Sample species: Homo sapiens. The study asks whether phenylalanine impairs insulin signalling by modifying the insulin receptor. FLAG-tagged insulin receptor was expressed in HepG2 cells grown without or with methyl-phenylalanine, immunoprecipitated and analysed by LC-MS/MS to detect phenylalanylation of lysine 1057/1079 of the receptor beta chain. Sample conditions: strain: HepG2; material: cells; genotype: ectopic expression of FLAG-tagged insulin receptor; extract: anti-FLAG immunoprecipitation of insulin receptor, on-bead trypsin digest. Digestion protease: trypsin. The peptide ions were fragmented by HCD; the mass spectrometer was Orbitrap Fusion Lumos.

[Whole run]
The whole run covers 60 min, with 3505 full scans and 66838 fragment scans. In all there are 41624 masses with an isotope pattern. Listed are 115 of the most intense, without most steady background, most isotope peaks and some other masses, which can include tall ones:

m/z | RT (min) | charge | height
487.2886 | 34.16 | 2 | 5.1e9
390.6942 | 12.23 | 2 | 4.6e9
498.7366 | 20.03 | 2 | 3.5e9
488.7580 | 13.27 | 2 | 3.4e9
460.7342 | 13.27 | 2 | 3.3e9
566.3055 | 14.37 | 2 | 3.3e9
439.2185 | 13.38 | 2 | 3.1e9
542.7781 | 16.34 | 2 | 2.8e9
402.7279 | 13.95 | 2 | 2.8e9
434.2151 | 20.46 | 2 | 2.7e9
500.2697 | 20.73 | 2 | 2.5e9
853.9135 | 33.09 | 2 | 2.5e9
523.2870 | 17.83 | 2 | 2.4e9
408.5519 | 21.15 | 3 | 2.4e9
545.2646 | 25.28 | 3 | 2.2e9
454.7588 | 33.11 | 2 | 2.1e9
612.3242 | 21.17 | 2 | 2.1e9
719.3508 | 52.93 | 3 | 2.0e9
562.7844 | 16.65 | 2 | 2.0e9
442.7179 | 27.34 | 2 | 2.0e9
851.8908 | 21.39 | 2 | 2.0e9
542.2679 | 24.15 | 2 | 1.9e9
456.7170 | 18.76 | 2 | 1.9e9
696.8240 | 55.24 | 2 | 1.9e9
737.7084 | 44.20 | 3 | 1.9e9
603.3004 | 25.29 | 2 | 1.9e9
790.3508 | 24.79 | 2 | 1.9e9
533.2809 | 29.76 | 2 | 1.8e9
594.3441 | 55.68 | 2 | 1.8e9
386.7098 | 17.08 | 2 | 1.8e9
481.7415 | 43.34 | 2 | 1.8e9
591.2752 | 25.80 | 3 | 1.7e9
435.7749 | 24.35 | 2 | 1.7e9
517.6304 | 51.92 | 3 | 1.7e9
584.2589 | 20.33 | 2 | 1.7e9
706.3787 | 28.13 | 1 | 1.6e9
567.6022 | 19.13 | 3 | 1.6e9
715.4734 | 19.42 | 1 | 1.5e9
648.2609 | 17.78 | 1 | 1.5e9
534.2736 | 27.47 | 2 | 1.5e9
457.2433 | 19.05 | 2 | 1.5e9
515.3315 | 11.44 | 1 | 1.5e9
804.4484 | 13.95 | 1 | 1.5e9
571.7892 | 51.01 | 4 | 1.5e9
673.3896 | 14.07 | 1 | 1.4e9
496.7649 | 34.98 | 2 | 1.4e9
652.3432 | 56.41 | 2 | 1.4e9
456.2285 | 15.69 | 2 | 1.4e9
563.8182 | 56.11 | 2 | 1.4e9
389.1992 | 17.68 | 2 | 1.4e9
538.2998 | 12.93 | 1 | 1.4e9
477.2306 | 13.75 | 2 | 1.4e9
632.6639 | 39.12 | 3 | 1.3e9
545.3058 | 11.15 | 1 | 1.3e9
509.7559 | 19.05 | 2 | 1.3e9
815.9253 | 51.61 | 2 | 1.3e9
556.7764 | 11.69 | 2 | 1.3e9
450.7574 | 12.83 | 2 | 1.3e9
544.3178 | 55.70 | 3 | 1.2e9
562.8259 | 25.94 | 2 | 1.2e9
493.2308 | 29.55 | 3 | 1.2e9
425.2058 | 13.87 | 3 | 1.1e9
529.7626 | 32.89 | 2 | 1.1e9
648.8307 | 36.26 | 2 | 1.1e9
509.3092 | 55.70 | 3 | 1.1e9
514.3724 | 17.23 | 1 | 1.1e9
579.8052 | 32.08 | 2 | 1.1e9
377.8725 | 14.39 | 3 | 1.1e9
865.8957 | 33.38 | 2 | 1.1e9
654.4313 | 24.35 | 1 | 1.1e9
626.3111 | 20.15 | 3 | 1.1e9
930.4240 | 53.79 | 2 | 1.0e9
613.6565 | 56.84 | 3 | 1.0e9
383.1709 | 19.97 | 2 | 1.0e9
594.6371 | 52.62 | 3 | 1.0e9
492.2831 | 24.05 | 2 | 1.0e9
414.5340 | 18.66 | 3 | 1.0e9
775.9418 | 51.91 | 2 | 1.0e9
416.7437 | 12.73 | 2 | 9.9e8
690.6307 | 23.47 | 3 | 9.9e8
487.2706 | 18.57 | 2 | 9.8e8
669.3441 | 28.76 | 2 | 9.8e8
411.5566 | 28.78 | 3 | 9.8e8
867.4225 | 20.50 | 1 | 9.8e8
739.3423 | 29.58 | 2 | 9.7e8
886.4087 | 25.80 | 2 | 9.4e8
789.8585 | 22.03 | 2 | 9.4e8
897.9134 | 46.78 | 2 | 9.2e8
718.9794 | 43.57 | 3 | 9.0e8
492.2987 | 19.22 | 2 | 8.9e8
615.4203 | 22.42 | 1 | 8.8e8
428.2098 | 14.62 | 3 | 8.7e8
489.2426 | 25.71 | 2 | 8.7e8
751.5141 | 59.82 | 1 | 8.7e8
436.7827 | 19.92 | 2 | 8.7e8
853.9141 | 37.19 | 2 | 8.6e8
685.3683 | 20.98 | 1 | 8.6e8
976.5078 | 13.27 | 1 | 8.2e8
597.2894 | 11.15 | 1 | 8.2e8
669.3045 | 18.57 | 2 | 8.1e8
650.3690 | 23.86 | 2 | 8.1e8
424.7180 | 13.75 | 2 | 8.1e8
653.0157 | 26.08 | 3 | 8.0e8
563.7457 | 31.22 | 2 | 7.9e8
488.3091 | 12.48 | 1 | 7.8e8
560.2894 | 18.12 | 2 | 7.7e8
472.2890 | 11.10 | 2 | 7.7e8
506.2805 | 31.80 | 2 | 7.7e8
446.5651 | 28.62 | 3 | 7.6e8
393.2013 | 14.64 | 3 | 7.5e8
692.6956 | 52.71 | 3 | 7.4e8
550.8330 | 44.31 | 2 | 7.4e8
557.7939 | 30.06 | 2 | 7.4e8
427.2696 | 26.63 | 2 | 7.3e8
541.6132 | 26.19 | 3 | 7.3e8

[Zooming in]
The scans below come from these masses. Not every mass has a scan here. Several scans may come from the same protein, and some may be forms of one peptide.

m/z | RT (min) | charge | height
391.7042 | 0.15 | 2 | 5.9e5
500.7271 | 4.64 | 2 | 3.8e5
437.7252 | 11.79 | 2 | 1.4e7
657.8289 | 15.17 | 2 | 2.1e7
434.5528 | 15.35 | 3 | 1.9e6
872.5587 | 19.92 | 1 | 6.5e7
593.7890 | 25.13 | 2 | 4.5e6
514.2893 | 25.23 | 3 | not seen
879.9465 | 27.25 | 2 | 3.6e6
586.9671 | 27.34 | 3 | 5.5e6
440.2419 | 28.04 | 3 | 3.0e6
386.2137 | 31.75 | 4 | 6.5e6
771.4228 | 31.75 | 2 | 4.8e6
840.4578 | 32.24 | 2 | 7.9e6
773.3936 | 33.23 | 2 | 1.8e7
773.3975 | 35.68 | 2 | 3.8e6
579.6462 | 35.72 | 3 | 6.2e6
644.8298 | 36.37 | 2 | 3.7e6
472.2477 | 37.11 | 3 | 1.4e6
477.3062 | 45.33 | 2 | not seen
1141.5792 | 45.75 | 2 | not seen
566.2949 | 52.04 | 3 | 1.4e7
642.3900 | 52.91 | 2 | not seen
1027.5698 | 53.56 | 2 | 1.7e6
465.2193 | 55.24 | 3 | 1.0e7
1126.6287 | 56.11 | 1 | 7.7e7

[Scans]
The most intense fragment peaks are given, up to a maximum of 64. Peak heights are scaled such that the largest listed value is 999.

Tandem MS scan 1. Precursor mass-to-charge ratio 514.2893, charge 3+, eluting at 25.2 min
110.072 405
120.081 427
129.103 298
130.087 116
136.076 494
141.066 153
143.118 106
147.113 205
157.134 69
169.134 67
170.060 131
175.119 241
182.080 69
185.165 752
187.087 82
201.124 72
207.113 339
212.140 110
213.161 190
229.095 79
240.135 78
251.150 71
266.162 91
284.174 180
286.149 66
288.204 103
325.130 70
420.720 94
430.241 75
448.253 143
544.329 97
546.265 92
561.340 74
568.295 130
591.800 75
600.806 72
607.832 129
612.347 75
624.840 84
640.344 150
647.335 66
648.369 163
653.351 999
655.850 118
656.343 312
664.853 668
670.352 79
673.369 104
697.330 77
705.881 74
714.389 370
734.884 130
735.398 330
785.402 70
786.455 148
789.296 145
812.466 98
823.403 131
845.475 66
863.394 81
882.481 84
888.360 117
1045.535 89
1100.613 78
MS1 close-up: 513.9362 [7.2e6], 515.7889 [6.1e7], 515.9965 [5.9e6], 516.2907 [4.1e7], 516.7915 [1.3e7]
Likeliest peptide: LVNNGEKLEFLHK - 99%
Peak assignments: {"immonium H": 110.072, "immonium F": 120.081, "y1-H2O": 129.103, "y1-NH3": 130.087, "y1": 147.113, "a2": 185.165, "b2": 213.161, "y2-H2O": 266.162, "y2": 284.174, "y4": 544.329, "y10 2+": 607.832, "y11-H2O 2+": 655.850, "y5-NH3": 656.343, "y11 2+": 664.853, "y5": 673.369, "y12-NH3 2+": 705.881, "y12 2+": 714.389, "y6": 786.455, "y9": 1100.613}

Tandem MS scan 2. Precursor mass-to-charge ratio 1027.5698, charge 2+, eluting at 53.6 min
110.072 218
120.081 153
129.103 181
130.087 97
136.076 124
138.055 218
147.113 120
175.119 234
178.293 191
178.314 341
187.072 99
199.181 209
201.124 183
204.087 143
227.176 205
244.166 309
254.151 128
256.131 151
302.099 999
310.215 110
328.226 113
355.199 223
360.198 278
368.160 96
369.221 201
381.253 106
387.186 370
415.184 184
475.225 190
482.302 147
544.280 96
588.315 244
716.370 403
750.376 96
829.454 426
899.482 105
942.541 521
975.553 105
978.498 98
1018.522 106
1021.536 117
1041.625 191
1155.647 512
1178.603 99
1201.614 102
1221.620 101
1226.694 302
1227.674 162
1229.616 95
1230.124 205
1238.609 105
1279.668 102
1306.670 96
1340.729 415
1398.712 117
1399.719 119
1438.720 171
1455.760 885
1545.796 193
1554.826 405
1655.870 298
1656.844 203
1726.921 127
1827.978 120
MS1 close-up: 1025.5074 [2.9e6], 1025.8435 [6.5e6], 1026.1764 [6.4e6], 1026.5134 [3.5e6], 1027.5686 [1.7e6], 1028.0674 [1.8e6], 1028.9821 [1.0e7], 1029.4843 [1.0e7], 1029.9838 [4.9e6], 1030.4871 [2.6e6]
Likeliest peptide: ILTATVDNANVLLQIDNAR - 99%
Peak assignments: {"y1": 175.119, "a2": 199.181, "internal-TV": 201.124, "b2": 227.176, "b3-H2O": 310.215, "b3": 328.226, "y3": 360.198, "b4-H2O": 381.253, "internal-ATVD": 387.186, "y4": 475.225, "b5-H2O": 482.302, "y5": 588.315, "y6": 716.370, "y7": 829.454, "b9": 899.482, "y8": 942.541, "y9": 1041.625, "y10": 1155.647, "y11": 1226.694, "y12": 1340.729, "y13-NH3": 1438.720, "y13": 1455.760, "y14": 1554.826, "y15": 1655.870, "y16": 1726.921, "y17": 1827.978}

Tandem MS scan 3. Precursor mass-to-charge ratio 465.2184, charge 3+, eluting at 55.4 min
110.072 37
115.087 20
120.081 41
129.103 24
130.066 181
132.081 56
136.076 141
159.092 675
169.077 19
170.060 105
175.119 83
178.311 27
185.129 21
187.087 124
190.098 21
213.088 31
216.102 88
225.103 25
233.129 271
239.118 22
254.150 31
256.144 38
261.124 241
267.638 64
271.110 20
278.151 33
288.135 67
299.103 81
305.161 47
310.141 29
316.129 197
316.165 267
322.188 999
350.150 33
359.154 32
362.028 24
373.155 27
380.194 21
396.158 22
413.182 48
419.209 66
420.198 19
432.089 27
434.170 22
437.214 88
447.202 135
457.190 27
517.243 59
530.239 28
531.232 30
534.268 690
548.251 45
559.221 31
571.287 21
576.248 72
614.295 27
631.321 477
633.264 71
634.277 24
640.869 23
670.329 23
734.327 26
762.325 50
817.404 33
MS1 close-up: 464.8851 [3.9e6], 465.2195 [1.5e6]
Likeliest peptide: WEPYWPPDFR picked at isotope +1 - 90%
Peak assignments: {"immonium F": 120.081, "immonium Y": 136.076, "immonium W": 159.092, "y1": 175.119, "internal-PD": 213.088, "internal-PY-CO": 233.129, "internal-PY": 261.124, "y4 2+": 267.638, "a2": 288.135, "y2-NH3": 305.161, "internal-PPD": 310.141, "b2": 316.129, "y5 2+": 316.165, "y2": 322.188, "internal-YW": 350.150, "b3": 413.182, "y3-H2O": 419.209, "y3": 437.214, "internal-PYW": 447.202, "y4-NH3": 517.243, "y4": 534.268, "a4": 548.251, "b4": 576.248, "y5-NH3": 614.295, "y5": 631.321, "a5": 734.327, "b5": 762.325, "y6": 817.404}

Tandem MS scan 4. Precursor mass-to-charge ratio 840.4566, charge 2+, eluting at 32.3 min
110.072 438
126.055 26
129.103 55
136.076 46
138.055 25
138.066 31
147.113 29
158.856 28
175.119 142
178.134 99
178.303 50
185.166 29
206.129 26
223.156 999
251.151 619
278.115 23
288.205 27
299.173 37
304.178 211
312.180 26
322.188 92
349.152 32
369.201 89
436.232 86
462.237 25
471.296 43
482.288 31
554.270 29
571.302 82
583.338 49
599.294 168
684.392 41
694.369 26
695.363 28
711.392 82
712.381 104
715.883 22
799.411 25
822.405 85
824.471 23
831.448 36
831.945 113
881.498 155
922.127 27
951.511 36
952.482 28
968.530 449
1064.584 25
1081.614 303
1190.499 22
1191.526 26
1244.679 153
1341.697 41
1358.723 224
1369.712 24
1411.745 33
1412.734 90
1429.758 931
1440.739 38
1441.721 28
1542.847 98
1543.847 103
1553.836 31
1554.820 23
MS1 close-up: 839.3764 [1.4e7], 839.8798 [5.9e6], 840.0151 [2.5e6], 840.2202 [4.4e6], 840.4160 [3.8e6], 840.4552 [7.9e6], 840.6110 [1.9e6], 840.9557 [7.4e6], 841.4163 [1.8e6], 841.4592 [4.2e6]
Likeliest peptide: HIANYISGIQTIGHR - 99%
Peak assignments: {"immonium H": 110.072, "immonium Y": 136.076, "y1": 175.119, "a2": 223.156, "b2": 251.151, "internal-NY": 278.115, "internal-IAN": 299.173, "b3-H2O": 304.178, "y2": 312.180, "b3": 322.188, "internal-ANY": 349.152, "y3": 369.201, "b4": 436.232, "internal-IANY": 462.237, "y4": 482.288, "a5": 571.302, "y5": 583.338, "b5": 599.294, "b6-H2O": 694.369, "y6": 711.392, "b6": 712.381, "b7": 799.411, "y7": 824.471, "precursor-H2O 2+": 831.448, "precursor-NH3 2+": 831.945, "y8": 881.498, "b9-H2O": 951.511, "b9-NH3": 952.482, "y9": 968.530, "y10-NH3": 1064.584, "y10": 1081.614, "y11": 1244.679, "y12-NH3": 1341.697, "y12": 1358.723, "y13-H2O": 1411.745, "y13-NH3": 1412.734, "y13": 1429.758, "y14": 1542.847, "y14 isotope": 1543.847}

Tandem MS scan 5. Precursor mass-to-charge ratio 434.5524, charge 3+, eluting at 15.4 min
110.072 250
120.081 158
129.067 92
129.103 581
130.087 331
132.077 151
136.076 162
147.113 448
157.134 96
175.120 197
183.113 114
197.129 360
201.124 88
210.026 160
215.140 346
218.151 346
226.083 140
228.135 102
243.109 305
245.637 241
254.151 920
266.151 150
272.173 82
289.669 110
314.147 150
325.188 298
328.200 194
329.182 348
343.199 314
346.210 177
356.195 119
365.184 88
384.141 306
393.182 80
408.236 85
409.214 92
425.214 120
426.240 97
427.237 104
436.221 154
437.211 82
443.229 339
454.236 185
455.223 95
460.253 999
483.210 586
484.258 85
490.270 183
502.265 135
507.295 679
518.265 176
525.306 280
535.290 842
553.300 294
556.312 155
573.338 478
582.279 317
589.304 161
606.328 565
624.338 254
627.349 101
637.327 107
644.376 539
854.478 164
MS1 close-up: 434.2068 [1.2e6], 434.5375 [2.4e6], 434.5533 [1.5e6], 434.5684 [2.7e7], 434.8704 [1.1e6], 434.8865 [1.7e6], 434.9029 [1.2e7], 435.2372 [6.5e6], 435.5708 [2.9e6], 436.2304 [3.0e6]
Likeliest peptide: not identified

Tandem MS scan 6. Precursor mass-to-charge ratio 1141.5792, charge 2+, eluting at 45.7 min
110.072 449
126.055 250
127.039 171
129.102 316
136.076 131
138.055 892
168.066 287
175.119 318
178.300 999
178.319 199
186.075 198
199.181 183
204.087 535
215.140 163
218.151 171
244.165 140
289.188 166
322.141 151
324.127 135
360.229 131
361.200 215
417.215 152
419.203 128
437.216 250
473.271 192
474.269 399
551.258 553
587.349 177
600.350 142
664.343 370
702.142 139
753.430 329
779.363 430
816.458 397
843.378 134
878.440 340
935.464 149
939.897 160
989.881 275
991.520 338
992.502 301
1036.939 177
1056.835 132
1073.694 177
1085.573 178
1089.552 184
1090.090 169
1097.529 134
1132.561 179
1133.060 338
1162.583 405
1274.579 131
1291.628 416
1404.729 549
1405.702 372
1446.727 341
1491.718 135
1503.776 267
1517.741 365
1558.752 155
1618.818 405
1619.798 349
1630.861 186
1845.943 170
Likeliest peptide: LGEHNIE(cam)VLEGNEQFINAAK - 15%; alternatively LGEHNIEVLEGNE(cam)QFINAAK - 10%; alternatively LGEHNIEVLE(cam)GNEQFINAAK - 10%; alternatively none of these - 65%
Positional isomers that this scan does not fully resolve.
Peak assignments, taking the likeliest candidate: {"immonium H": 110.072, "y1-H2O": 129.102, "y2": 218.151, "y3": 289.188, "b4-H2O": 419.203, "b4": 437.216, "b5": 551.258, "b6": 664.343, "precursor-NH3 2+": 1133.060, "b13": 1491.718, "y14": 1618.818, "y16": 1845.943}

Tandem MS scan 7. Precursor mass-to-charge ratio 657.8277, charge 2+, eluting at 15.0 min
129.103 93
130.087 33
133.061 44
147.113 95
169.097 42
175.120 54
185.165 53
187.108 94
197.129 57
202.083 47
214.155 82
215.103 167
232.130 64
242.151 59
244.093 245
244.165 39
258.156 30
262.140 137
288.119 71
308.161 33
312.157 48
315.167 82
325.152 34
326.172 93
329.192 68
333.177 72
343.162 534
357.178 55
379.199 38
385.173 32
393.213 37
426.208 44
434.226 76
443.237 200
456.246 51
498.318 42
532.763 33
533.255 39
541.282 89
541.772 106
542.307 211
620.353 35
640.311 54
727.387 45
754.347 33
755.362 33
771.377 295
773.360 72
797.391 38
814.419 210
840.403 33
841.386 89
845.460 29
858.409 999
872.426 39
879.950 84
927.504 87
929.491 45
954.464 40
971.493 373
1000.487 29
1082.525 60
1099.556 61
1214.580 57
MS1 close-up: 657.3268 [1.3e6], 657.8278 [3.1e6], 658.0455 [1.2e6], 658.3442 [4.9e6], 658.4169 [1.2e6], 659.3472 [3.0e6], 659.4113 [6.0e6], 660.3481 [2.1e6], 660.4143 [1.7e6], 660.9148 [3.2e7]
Likeliest peptide: no peptide assigned

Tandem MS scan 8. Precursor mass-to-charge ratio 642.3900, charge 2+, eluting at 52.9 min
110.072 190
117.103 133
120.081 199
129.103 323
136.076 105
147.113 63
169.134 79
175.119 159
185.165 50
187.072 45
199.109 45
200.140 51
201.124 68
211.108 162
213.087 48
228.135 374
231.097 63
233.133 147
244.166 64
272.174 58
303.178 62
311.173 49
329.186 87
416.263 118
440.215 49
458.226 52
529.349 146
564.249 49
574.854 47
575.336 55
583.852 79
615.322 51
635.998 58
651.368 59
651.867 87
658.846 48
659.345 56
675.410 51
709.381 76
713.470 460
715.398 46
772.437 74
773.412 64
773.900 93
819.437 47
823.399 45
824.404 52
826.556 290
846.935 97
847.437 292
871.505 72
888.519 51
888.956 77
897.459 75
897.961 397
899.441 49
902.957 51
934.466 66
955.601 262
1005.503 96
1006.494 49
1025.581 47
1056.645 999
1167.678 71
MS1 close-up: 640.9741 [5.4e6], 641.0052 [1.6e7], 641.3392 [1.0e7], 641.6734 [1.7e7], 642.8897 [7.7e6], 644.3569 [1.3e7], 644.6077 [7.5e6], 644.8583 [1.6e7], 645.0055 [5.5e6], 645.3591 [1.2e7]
Likeliest peptide: VQTEIALLLQR - 99%
Peak assignments: {"y1": 175.119, "a2": 200.140, "b2-NH3": 211.108, "internal-TE-H2O": 213.087, "b2": 228.135, "internal-TE": 231.097, "y2": 303.178, "b3-H2O": 311.173, "b3": 329.186, "y3": 416.263, "b4-H2O": 440.215, "b4": 458.226, "y4": 529.349, "y10-H2O 2+": 583.852, "y6": 713.470, "y7": 826.556, "y8": 955.601, "y9": 1056.645, "y10-NH3": 1167.678}

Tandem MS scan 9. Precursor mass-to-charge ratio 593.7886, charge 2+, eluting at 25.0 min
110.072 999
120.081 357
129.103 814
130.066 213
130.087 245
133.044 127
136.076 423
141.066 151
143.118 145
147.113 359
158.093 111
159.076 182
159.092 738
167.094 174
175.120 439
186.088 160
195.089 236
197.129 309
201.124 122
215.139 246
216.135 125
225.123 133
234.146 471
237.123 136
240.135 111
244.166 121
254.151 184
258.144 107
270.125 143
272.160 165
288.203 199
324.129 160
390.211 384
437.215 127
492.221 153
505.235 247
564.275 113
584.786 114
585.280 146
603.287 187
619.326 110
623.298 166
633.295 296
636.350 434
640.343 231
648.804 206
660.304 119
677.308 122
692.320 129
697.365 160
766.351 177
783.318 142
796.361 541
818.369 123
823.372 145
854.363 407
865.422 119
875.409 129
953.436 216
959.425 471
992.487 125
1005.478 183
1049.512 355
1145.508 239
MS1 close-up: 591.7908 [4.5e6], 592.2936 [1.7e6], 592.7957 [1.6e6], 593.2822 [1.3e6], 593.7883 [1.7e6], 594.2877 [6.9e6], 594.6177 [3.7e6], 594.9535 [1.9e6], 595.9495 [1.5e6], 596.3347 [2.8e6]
Likeliest peptide: HGELWC(cam)AVSK - 99%
Peak assignments: {"immonium H": 110.072, "y1-H2O": 129.103, "y1-NH3": 130.087, "immonium C(cam)": 133.044, "y1": 147.113, "immonium W": 159.092, "a2": 167.094, "b2": 195.089, "y2-H2O": 216.135, "y2": 234.146, "internal-AVS-H2O": 240.135, "internal-AVS": 258.144, "b3": 324.129, "b4": 437.215, "y5": 564.275, "precursor-H2O 2+": 584.786, "precursor-NH3 2+": 585.280, "b5": 623.298, "b6": 783.318, "b7": 854.363, "b8": 953.436, "y8": 992.487, "y9": 1049.512}
Likely also present: KQELHWYYQDGASR [z=3] - y1 175.120, y4 390.211, y5 505.235, y6 633.295, b5 636.350, y7 796.361, y8 959.425, y9 1145.508

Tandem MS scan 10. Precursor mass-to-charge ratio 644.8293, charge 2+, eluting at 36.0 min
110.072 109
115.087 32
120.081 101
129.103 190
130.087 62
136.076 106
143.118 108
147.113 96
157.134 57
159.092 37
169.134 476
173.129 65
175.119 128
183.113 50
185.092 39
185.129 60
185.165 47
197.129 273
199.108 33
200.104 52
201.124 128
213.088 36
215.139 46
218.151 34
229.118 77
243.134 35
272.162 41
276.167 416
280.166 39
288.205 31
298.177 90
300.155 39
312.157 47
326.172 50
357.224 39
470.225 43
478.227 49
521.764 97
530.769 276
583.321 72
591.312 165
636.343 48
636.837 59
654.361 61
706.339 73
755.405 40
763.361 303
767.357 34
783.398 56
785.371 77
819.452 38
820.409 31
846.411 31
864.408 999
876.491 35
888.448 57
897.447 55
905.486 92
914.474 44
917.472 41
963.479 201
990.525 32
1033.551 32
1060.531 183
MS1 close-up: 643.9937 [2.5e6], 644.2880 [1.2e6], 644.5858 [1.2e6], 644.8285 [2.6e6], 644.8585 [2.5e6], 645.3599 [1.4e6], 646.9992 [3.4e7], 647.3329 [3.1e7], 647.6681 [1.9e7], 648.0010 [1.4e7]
Likeliest peptide: LDPVTGDLSDTR - 90%
Peak assignments: {"internal-PV-CO": 169.134, "y1": 175.119, "internal-DP-CO": 185.092, "internal-PV": 197.129, "a2": 201.124, "internal-DP": 213.088, "b2": 229.118, "y2": 276.167, "a3": 298.177, "internal-DPV": 312.157, "b3": 326.172, "internal-PVTGD": 470.225, "y4": 478.227, "y10-H2O 2+": 521.764, "y10 2+": 530.769, "y5": 591.312, "y6": 706.339, "y7": 763.361, "y8": 864.408, "y9": 963.479, "y10": 1060.531}

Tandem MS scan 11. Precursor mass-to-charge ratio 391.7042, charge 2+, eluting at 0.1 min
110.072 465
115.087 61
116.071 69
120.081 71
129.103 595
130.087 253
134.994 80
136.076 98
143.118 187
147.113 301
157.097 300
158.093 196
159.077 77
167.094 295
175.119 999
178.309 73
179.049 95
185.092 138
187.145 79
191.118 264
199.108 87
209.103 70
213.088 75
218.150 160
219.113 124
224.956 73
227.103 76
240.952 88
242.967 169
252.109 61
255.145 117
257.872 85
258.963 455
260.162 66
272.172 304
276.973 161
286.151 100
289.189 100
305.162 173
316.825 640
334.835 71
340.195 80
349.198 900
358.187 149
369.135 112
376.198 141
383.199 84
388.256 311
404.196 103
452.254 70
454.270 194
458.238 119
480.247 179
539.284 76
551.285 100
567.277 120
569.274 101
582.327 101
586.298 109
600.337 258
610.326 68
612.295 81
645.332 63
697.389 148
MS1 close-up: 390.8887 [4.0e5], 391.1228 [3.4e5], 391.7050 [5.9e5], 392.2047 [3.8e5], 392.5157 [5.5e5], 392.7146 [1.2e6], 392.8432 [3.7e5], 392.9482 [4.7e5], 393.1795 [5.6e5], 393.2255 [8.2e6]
Likeliest peptide: AVAHC(cam)PK - 85%; alternatively none of these - 15%
Peak assignments: {"immonium H": 110.072, "y1-H2O": 129.103, "y1-NH3": 130.087, "a2": 143.118, "y1": 147.113, "y3": 404.196, "y5": 612.295}

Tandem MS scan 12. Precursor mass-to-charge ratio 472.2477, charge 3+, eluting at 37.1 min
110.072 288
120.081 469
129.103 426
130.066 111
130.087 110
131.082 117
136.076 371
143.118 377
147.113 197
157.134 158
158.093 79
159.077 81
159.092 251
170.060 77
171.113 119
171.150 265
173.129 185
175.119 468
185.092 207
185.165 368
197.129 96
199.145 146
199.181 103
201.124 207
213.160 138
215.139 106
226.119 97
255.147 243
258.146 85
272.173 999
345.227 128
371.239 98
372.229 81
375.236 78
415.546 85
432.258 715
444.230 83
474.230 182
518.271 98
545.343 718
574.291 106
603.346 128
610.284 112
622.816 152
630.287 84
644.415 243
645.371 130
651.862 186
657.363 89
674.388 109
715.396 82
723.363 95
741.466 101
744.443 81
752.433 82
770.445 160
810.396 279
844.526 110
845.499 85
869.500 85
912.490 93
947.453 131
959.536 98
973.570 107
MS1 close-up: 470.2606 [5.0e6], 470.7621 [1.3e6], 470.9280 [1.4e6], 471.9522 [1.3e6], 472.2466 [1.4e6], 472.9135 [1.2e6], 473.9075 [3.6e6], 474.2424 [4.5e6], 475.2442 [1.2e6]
Likeliest peptide: AVPSLHSLC(cam)QFR - 99%
Peak assignments: {"immonium H": 110.072, "immonium F": 120.081, "a2": 143.118, "y1-NH3": 158.093, "b2": 171.113, "y1": 175.119, "y10 3+": 415.546, "y7 2+": 474.230, "y9 2+": 574.291, "y4": 610.284, "y10 2+": 622.816, "y5": 723.363, "y6": 810.396, "y7": 947.453}

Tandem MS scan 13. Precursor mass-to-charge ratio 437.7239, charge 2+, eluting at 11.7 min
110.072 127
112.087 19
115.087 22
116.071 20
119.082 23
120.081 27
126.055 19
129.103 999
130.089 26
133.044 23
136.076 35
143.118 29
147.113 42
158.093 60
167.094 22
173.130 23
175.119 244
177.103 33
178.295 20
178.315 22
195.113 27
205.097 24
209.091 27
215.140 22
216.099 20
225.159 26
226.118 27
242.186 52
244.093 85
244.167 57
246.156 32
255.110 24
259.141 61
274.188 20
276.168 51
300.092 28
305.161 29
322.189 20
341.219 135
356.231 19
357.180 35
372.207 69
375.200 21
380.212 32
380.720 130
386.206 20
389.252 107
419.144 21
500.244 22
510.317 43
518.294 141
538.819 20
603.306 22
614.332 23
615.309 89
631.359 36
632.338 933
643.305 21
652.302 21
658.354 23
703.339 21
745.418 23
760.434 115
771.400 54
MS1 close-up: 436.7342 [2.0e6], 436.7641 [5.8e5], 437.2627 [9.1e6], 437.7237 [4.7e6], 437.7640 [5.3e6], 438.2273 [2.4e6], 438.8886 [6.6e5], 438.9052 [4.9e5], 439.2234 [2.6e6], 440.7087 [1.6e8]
Likeliest peptide: DRLDEAR - 90%
Peak assignments: {"immonium R-NH3": 112.087, "y1-NH3": 158.093, "y1": 175.119, "y2": 246.156, "b2-NH3": 255.110, "y3": 375.200, "y6 2+": 380.212, "b4": 500.244, "y5": 603.306}

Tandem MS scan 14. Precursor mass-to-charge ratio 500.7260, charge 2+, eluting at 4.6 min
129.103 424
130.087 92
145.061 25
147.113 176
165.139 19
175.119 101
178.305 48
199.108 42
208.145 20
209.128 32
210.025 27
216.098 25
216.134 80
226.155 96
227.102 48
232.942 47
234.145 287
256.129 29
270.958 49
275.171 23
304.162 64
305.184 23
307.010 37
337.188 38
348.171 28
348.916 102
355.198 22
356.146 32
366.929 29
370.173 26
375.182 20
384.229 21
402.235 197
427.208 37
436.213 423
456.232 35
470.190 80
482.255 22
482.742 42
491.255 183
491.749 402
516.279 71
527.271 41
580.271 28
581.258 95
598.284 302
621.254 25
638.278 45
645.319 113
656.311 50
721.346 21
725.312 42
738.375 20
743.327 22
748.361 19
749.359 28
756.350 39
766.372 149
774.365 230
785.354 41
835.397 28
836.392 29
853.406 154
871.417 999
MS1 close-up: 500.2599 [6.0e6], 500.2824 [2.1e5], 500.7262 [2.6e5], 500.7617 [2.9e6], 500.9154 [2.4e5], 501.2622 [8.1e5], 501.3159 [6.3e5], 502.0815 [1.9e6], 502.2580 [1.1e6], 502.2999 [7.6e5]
Likeliest peptide: SGAEEASGHR - 80%; alternatively none of these - 20%
Peak assignments: {"b2": 145.061, "y1": 175.119, "b3": 216.098, "y4": 456.232, "y5": 527.271, "y6": 656.311, "y7": 785.354}
Likely also present: KPEENPASK [z=2] - y1 147.113, b2 226.155, y2 234.145, y3 305.184, b3 355.198, y4 402.235, y5 516.279, b5 598.284, y6 645.319, b7 766.372, y7 774.365, b8 853.406, y8 871.417

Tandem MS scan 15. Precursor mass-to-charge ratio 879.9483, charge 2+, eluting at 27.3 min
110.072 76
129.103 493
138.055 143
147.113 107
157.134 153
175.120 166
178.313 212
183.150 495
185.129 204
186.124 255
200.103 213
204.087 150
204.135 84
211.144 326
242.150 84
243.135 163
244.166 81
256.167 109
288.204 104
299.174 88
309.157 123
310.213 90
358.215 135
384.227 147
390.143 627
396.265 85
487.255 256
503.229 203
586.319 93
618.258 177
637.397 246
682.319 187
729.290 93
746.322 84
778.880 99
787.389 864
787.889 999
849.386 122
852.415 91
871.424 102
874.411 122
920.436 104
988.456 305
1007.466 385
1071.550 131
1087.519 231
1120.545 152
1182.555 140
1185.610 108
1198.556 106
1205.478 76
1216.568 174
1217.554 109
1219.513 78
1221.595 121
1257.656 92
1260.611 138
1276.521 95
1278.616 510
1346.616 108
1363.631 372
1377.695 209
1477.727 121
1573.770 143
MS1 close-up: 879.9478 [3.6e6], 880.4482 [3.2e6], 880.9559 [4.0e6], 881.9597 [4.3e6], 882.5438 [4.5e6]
Likeliest peptide: GKPIFEVNKQDIY(ph)K - 99%
Peak assignments: {"y1-H2O": 129.103, "y1": 147.113, "b2": 186.124, "internal-PIF": 358.215, "y2": 390.143, "b4": 396.265, "internal-PIFE": 487.255, "y3": 503.229, "y4": 618.258, "y10 2+": 682.319, "y5-NH3": 729.290, "y5": 746.322, "y12-NH3 2+": 778.880, "y12 2+": 787.389, "y12 2+ isotope": 787.889, "precursor-NH3 2+": 871.424, "y6": 874.411, "y7": 988.456, "y8": 1087.519, "y9-H2O": 1198.556, "y9": 1216.568, "y10-NH3": 1346.616, "y10": 1363.631, "y12": 1573.770}

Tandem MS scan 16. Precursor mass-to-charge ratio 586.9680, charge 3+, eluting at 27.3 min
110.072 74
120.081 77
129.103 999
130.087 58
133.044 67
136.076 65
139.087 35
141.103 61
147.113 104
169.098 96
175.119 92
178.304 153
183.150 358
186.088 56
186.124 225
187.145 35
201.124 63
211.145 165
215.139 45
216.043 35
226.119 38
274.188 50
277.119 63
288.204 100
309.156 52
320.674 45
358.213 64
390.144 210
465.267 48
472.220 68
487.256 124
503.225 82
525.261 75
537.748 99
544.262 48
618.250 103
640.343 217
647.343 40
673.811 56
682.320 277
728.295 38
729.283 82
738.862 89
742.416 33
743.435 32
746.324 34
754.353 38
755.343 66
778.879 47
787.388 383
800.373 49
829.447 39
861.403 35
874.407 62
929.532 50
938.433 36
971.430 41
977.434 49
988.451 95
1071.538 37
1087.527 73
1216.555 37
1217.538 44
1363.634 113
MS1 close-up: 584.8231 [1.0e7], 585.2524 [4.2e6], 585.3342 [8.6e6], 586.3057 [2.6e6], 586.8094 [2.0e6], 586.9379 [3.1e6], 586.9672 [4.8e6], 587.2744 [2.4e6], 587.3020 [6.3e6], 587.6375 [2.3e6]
The same neutral mass as scan 15, in a different charge state and at about the same time. Recurring here: scan 15's y4, y6, y7, y8, y9, y10, y10 2+ and y12 2+.
Likeliest peptide: GKPIFEVNKQDIY(ph)K - 99%
Peak assignments: {"immonium F": 120.081, "y1-H2O": 129.103, "y1-NH3": 130.087, "immonium Y": 136.076, "y1": 147.113, "b2-NH3": 169.098, "b2": 186.124, "immonium Y(ph)": 216.043, "internal-PIF": 358.213, "y2": 390.144, "internal-PIFE": 487.256, "y3": 503.225, "y12 3+": 525.261, "y8 2+": 544.262, "y4": 618.250, "y10-NH3 2+": 673.811, "y10 2+": 682.320, "y5-H2O": 728.295, "y5-NH3": 729.283, "y11 2+": 738.862, "y12-NH3 2+": 778.879, "y12 2+": 787.388, "y6": 874.407, "y7-NH3": 971.430, "y7": 988.451, "y8": 1087.527, "y9": 1216.555, "y10": 1363.634}

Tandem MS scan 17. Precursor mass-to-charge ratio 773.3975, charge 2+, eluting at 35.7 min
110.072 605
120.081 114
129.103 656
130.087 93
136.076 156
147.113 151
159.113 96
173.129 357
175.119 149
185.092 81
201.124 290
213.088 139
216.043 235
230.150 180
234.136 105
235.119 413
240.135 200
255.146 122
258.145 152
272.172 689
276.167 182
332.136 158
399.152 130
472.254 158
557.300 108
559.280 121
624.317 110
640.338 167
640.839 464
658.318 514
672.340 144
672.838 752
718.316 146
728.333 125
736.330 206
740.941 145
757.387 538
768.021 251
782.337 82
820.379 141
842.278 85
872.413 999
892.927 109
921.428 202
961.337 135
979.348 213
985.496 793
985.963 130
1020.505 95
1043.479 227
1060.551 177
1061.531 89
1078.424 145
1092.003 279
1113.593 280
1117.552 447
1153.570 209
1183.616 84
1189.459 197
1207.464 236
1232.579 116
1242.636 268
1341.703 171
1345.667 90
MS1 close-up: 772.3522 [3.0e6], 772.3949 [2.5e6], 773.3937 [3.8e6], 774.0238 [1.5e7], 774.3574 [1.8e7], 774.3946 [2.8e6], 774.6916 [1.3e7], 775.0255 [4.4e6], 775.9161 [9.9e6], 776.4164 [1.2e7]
Likeliest peptide: TVLDPVTGDLSD(cam)TR - 20%; alternatively TVLDPVTGD(cam)LSDTR - 20%; alternatively none of these - 60%
Positional isomers that this scan does not fully resolve.
Peak assignments, taking the likeliest candidate: {"a2": 173.129, "y1": 175.119, "b2": 201.124, "y2": 276.167, "y10 2+": 559.280, "y7": 820.379, "y8": 921.428, "y9": 1020.505, "y10": 1117.552, "y11": 1232.579, "y12": 1345.667}

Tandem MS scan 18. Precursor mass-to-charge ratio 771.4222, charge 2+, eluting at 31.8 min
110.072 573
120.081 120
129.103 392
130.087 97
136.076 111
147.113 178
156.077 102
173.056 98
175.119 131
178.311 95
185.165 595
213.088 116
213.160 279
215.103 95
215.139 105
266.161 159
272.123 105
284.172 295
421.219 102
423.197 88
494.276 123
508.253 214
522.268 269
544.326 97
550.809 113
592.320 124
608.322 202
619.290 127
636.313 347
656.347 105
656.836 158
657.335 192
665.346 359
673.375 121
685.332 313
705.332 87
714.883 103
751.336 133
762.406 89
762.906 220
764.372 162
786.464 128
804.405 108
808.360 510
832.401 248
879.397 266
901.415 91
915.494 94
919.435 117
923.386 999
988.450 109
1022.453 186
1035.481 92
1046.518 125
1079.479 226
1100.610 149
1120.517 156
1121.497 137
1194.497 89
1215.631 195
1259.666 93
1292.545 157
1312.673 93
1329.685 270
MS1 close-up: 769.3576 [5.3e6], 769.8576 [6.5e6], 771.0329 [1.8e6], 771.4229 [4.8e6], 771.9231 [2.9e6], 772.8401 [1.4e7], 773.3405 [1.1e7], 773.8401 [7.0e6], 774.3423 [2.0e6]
Against scan 1, the neutral mass is about 0.98 Da heavier. Recurring here: scan 1's b2, y1, y2, y4, y5, y6 and y9. Shifted by that mass, divided by the ion's charge: scan 1's y10 2+ to 608.322, y11 2+ to 665.346, y12 2+ to 714.883.
Likeliest peptide: LVNN(deam)GEKLEFLHK - 98%
Peak assignments: {"immonium H": 110.072, "immonium F": 120.081, "y1-H2O": 129.103, "y1-NH3": 130.087, "y1": 147.113, "a2": 185.165, "b2": 213.160, "y2-H2O": 266.161, "y2": 284.172, "y4": 544.326, "y9 2+": 550.809, "y10 2+": 608.322, "y5-NH3": 656.347, "y11-NH3 2+": 656.836, "y11-NH3 2+ isotope": 657.335, "y11 2+": 665.346, "y5": 673.375, "y12 2+": 714.883, "precursor-H2O 2+": 762.406, "precursor-NH3 2+": 762.906, "y6": 786.464, "y9": 1100.610, "y10": 1215.631, "y11-NH3": 1312.673, "y11": 1329.685}

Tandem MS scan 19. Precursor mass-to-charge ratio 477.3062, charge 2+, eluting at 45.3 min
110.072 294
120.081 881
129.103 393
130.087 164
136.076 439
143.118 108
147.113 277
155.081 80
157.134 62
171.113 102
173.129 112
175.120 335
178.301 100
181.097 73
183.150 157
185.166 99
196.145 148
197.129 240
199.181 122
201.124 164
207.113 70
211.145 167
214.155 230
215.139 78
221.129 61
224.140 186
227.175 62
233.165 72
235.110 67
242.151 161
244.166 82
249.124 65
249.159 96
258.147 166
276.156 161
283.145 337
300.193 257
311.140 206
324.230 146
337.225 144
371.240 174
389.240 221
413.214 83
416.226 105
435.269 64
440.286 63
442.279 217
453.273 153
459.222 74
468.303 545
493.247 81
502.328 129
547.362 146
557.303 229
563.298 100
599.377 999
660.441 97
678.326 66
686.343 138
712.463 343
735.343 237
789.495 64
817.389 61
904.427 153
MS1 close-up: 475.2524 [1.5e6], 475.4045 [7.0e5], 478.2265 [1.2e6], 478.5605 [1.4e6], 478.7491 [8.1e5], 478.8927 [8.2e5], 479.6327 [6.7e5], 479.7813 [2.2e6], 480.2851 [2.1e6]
Likeliest peptide: QLLPLLEK - 95%
Peak assignments: {"y1-H2O": 129.103, "y1-NH3": 130.087, "y1": 147.113, "a2": 214.155, "b2-H2O": 224.140, "b2": 242.151, "y2-H2O": 258.147, "y2": 276.156, "y5 2+": 300.193, "internal-LLP": 324.230, "b3-H2O": 337.225, "y3": 389.240, "internal-PLLE": 453.273, "precursor-H2O 2+": 468.303, "y4": 502.328, "b5-H2O": 547.362, "y5": 599.377, "b6-H2O": 660.441, "y6": 712.463, "b7-H2O": 789.495}

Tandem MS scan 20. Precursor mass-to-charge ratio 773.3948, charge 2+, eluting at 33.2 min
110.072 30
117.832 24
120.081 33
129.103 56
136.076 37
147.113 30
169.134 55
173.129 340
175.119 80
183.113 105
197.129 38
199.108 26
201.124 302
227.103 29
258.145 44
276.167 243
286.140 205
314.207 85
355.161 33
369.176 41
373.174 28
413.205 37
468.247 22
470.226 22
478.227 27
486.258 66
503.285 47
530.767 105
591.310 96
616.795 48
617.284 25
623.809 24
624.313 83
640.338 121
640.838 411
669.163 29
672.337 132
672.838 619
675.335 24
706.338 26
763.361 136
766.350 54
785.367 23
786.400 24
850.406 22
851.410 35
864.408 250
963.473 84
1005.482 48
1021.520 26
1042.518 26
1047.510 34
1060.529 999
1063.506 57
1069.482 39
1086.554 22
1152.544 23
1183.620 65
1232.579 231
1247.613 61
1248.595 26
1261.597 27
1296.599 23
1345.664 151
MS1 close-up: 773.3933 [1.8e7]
Relative to scan 10, the neutral mass is about 257.13 Da heavier. Recurring here: scan 10's y4, y5, y6, y7, y8, y9, y10 and y10 2+. Shifted by that mass: that scan's b2 to 486.258 (b4 here).
Likeliest peptide: TVLD(cam)PVTGDLSDTR - 90%
Peak assignments: {"internal-PV-CO": 169.134, "a2": 173.129, "y1": 175.119, "b2-H2O": 183.113, "internal-PV": 197.129, "b2": 201.124, "internal-VTG": 258.145, "y2": 276.167, "internal-LD(cam)": 286.140, "b3": 314.207, "internal-D(cam)PV": 369.176, "y7-H2O 2+": 373.174, "b4-H2O": 468.247, "internal-D(cam)PVT": 470.226, "y4": 478.227, "b4": 486.258, "y10 2+": 530.767, "y5": 591.310, "y11 2+": 616.795, "y6": 706.338, "y7": 763.361, "y8": 864.408, "y9": 963.473, "y10-H2O": 1042.518, "y10": 1060.529, "y11": 1232.579, "y12": 1345.664}

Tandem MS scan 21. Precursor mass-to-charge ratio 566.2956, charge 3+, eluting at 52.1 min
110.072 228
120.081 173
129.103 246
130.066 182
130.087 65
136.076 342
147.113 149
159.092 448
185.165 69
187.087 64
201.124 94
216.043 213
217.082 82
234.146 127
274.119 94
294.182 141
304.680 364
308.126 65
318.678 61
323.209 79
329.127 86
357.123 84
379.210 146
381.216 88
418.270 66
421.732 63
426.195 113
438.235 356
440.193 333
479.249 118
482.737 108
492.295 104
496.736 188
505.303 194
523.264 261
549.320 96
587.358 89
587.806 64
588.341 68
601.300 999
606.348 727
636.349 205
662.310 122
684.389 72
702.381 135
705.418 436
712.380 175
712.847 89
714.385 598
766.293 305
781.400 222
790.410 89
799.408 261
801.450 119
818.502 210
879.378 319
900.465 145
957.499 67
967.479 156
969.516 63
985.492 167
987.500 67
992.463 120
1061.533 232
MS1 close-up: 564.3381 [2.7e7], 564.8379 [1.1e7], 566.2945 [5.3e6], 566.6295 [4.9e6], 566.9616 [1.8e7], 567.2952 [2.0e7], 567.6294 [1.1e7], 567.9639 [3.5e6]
Likeliest peptide: HKDAAIY(ph)LVTSLASK - 99%
Peak assignments: {"immonium H": 110.072, "y1-H2O": 129.103, "y1-NH3": 130.087, "immonium Y": 136.076, "y1": 147.113, "y4-NH3 2+": 201.124, "immonium Y(ph)": 216.043, "y2": 234.146, "b6 2+": 318.678, "y4": 418.270, "b7 2+": 440.193, "b8 2+": 496.736, "y5": 505.303, "b5": 523.264, "y10 2+": 587.806, "y6-H2O": 588.341, "y6": 606.348, "b6": 636.349, "y7": 705.418, "y8": 818.502, "b7": 879.378, "b8": 992.463, "y9": 1061.533}

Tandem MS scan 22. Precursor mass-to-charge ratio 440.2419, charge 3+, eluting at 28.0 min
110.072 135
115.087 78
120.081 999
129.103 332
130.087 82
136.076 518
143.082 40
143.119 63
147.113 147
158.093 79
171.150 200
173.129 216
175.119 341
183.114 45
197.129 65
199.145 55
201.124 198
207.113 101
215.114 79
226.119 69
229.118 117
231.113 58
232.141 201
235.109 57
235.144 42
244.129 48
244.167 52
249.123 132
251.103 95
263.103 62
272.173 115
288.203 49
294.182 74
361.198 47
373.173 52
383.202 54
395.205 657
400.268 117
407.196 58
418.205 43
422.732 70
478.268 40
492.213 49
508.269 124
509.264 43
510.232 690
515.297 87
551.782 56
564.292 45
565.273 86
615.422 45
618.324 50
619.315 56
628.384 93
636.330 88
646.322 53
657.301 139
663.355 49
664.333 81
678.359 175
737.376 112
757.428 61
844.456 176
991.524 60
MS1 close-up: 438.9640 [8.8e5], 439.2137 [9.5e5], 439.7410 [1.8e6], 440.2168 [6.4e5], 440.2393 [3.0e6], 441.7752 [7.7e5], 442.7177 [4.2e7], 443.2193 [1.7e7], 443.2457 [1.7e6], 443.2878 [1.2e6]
Likeliest peptide: VVEFSELDKPR - 90%
Peak assignments: {"immonium F": 120.081, "y1-NH3": 158.093, "a2": 171.150, "y1": 175.119, "b2": 199.145, "y2": 272.173, "y3": 400.268, "y7 2+": 422.732, "y4": 515.297, "y9-H2O 2+": 551.782, "b10-NH3 2+": 564.292, "y5": 628.384, "y6": 757.428, "y7": 844.456, "y8": 991.524}
Likely also present: YKDIGSFDYGR [z=3] - y2 232.141, y3 395.205, b3 407.196, y4 510.232, y5 657.301, b6 664.333

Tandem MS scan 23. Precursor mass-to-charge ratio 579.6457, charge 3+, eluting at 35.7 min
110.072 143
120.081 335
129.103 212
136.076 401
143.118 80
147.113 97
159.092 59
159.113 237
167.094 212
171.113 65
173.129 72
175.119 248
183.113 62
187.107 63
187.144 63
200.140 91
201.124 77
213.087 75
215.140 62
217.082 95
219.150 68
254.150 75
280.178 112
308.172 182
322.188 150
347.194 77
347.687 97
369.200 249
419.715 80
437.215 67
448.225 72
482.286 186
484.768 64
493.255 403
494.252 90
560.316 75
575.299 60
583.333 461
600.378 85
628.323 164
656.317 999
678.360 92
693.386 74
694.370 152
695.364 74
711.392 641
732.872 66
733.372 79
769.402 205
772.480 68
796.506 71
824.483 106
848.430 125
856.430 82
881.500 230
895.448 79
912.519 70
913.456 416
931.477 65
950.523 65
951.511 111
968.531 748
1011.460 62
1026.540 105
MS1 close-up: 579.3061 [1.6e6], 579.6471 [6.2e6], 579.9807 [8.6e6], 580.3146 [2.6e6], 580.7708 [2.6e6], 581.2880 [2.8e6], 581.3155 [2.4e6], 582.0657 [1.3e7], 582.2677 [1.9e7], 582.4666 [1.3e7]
Relative to scan 4, this peptide measures about 57.02 Da heavier. Shared peaks include scan 4's y1, y3, y4, y5, y6, y7, y8 and y9. Shifted by that mass: that scan's b2 to 308.172, b4 to 493.255, b5 to 656.317, b6 to 769.402, b7 to 856.430.
Likeliest peptide: H(cam)IANYISGIQTIGHR - 55%; alternatively (cam)-HIANYISGIQTIGHR - 15%; alternatively none of these - 30%
Positional isomers that this scan does not fully resolve.
Peak assignments, taking the likeliest candidate: {"immonium H": 110.072, "immonium Y": 136.076, "internal-GI-CO": 143.118, "a1": 167.094, "internal-GI": 171.113, "internal-IS-CO": 173.129, "y1": 175.119, "internal-IS-H2O": 183.113, "internal-TI-CO": 187.144, "internal-IS": 201.124, "internal-TI": 215.140, "a2": 280.178, "b2": 308.172, "y6-H2O 2+": 347.194, "y6-NH3 2+": 347.687, "y3": 369.200, "b7-H2O 2+": 419.715, "b8-H2O 2+": 448.225, "y4": 482.286, "y9 2+": 484.768, "b4": 493.255, "y5": 583.333, "b11 2+": 628.323, "b5": 656.317, "y6-H2O": 693.386, "y6-NH3": 694.370, "y6": 711.392, "b6": 769.402, "y7": 824.483, "b7": 856.430, "y8": 881.500, "b8-H2O": 895.448, "b8": 913.456, "y9-H2O": 950.523, "y9-NH3": 951.511, "y9": 968.531, "b9": 1026.540}

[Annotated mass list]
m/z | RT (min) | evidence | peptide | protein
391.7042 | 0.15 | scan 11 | AVAHC(cam)PK | PRPF6
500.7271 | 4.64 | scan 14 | SGAEEASGHR (uncertain) | NOM1, if the peptide is right
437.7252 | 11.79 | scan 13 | DRLDEAR | -
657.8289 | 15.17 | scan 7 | not assigned | -
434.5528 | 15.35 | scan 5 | not assigned | -
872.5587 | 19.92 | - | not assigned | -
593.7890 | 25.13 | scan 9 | HGELWC(cam)AVSK | PRPF6
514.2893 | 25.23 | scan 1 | LVNNGEKLEFLHK | SF3B3
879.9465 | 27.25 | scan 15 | GKPIFEVNKQDIY(ph)K | SCYL2
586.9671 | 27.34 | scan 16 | GKPIFEVNKQDIY(ph)K | SCYL2
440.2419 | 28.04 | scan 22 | VVEFSELDKPR | NOM1
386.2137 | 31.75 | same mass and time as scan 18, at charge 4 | LVNN(deam)GEKLEFLHK | SF3B3
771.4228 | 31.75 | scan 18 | LVNN(deam)GEKLEFLHK | SF3B3
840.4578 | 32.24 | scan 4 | HIANYISGIQTIGHR | SF3B3
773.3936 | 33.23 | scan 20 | TVLD(cam)PVTGDLSDTR | SF3B3
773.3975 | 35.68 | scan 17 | TVLDPVTGDLSD(cam)TR (only a guess) | SF3B3, if the peptide is right
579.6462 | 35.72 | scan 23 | H(cam)IANYISGIQTIGHR (uncertain) | SF3B3, if the peptide is right
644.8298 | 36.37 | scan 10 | LDPVTGDLSDTR | SF3B3
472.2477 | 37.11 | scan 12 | AVPSLHSLC(cam)QFR | TANGO6
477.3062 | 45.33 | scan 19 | QLLPLLEK | TANGO6 (or a close relative)
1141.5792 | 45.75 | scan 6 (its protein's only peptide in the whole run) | LGEHNIE(cam)VLEGNEQFINAAK (only a guess) | PRSS1 (or a close relative), if the peptide is right (rests on one peptide)
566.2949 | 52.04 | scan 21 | HKDAAIY(ph)LVTSLASK | CSE1L
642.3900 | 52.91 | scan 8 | VQTEIALLLQR | MAP3K7
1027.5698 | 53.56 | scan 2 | ILTATVDNANVLLQIDNAR | KRT14 (or a close relative), a contaminant
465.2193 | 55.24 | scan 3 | WEPYWPPDFR picked at isotope +1 | INSR
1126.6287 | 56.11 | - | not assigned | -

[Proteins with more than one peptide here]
- Scans 1, 4, 10, 18 and 20: 4 peptides of Splicing factor 3B subunit 3 (SF3B3, Q15393). These scans cover residues 677-690, 930-942 and 985-999 of its 1217 residues. Scans 17 and 23 may belong here too.
- Scans 9 and 11: 2 peptides of Pre-mRNA-processing factor 6 (PRPF6, O94906). These scans cover residues 600-606 and 908-917 of its 941 residues.
- Scans 12 and 19: 2 peptides of Transport and Golgi organization protein 6 homolog (TANGO6, Q9C0B7). These scans cover residues 529-540 and 720-727 of its 1094 residues. 1 of the peptides could also come from a close relative.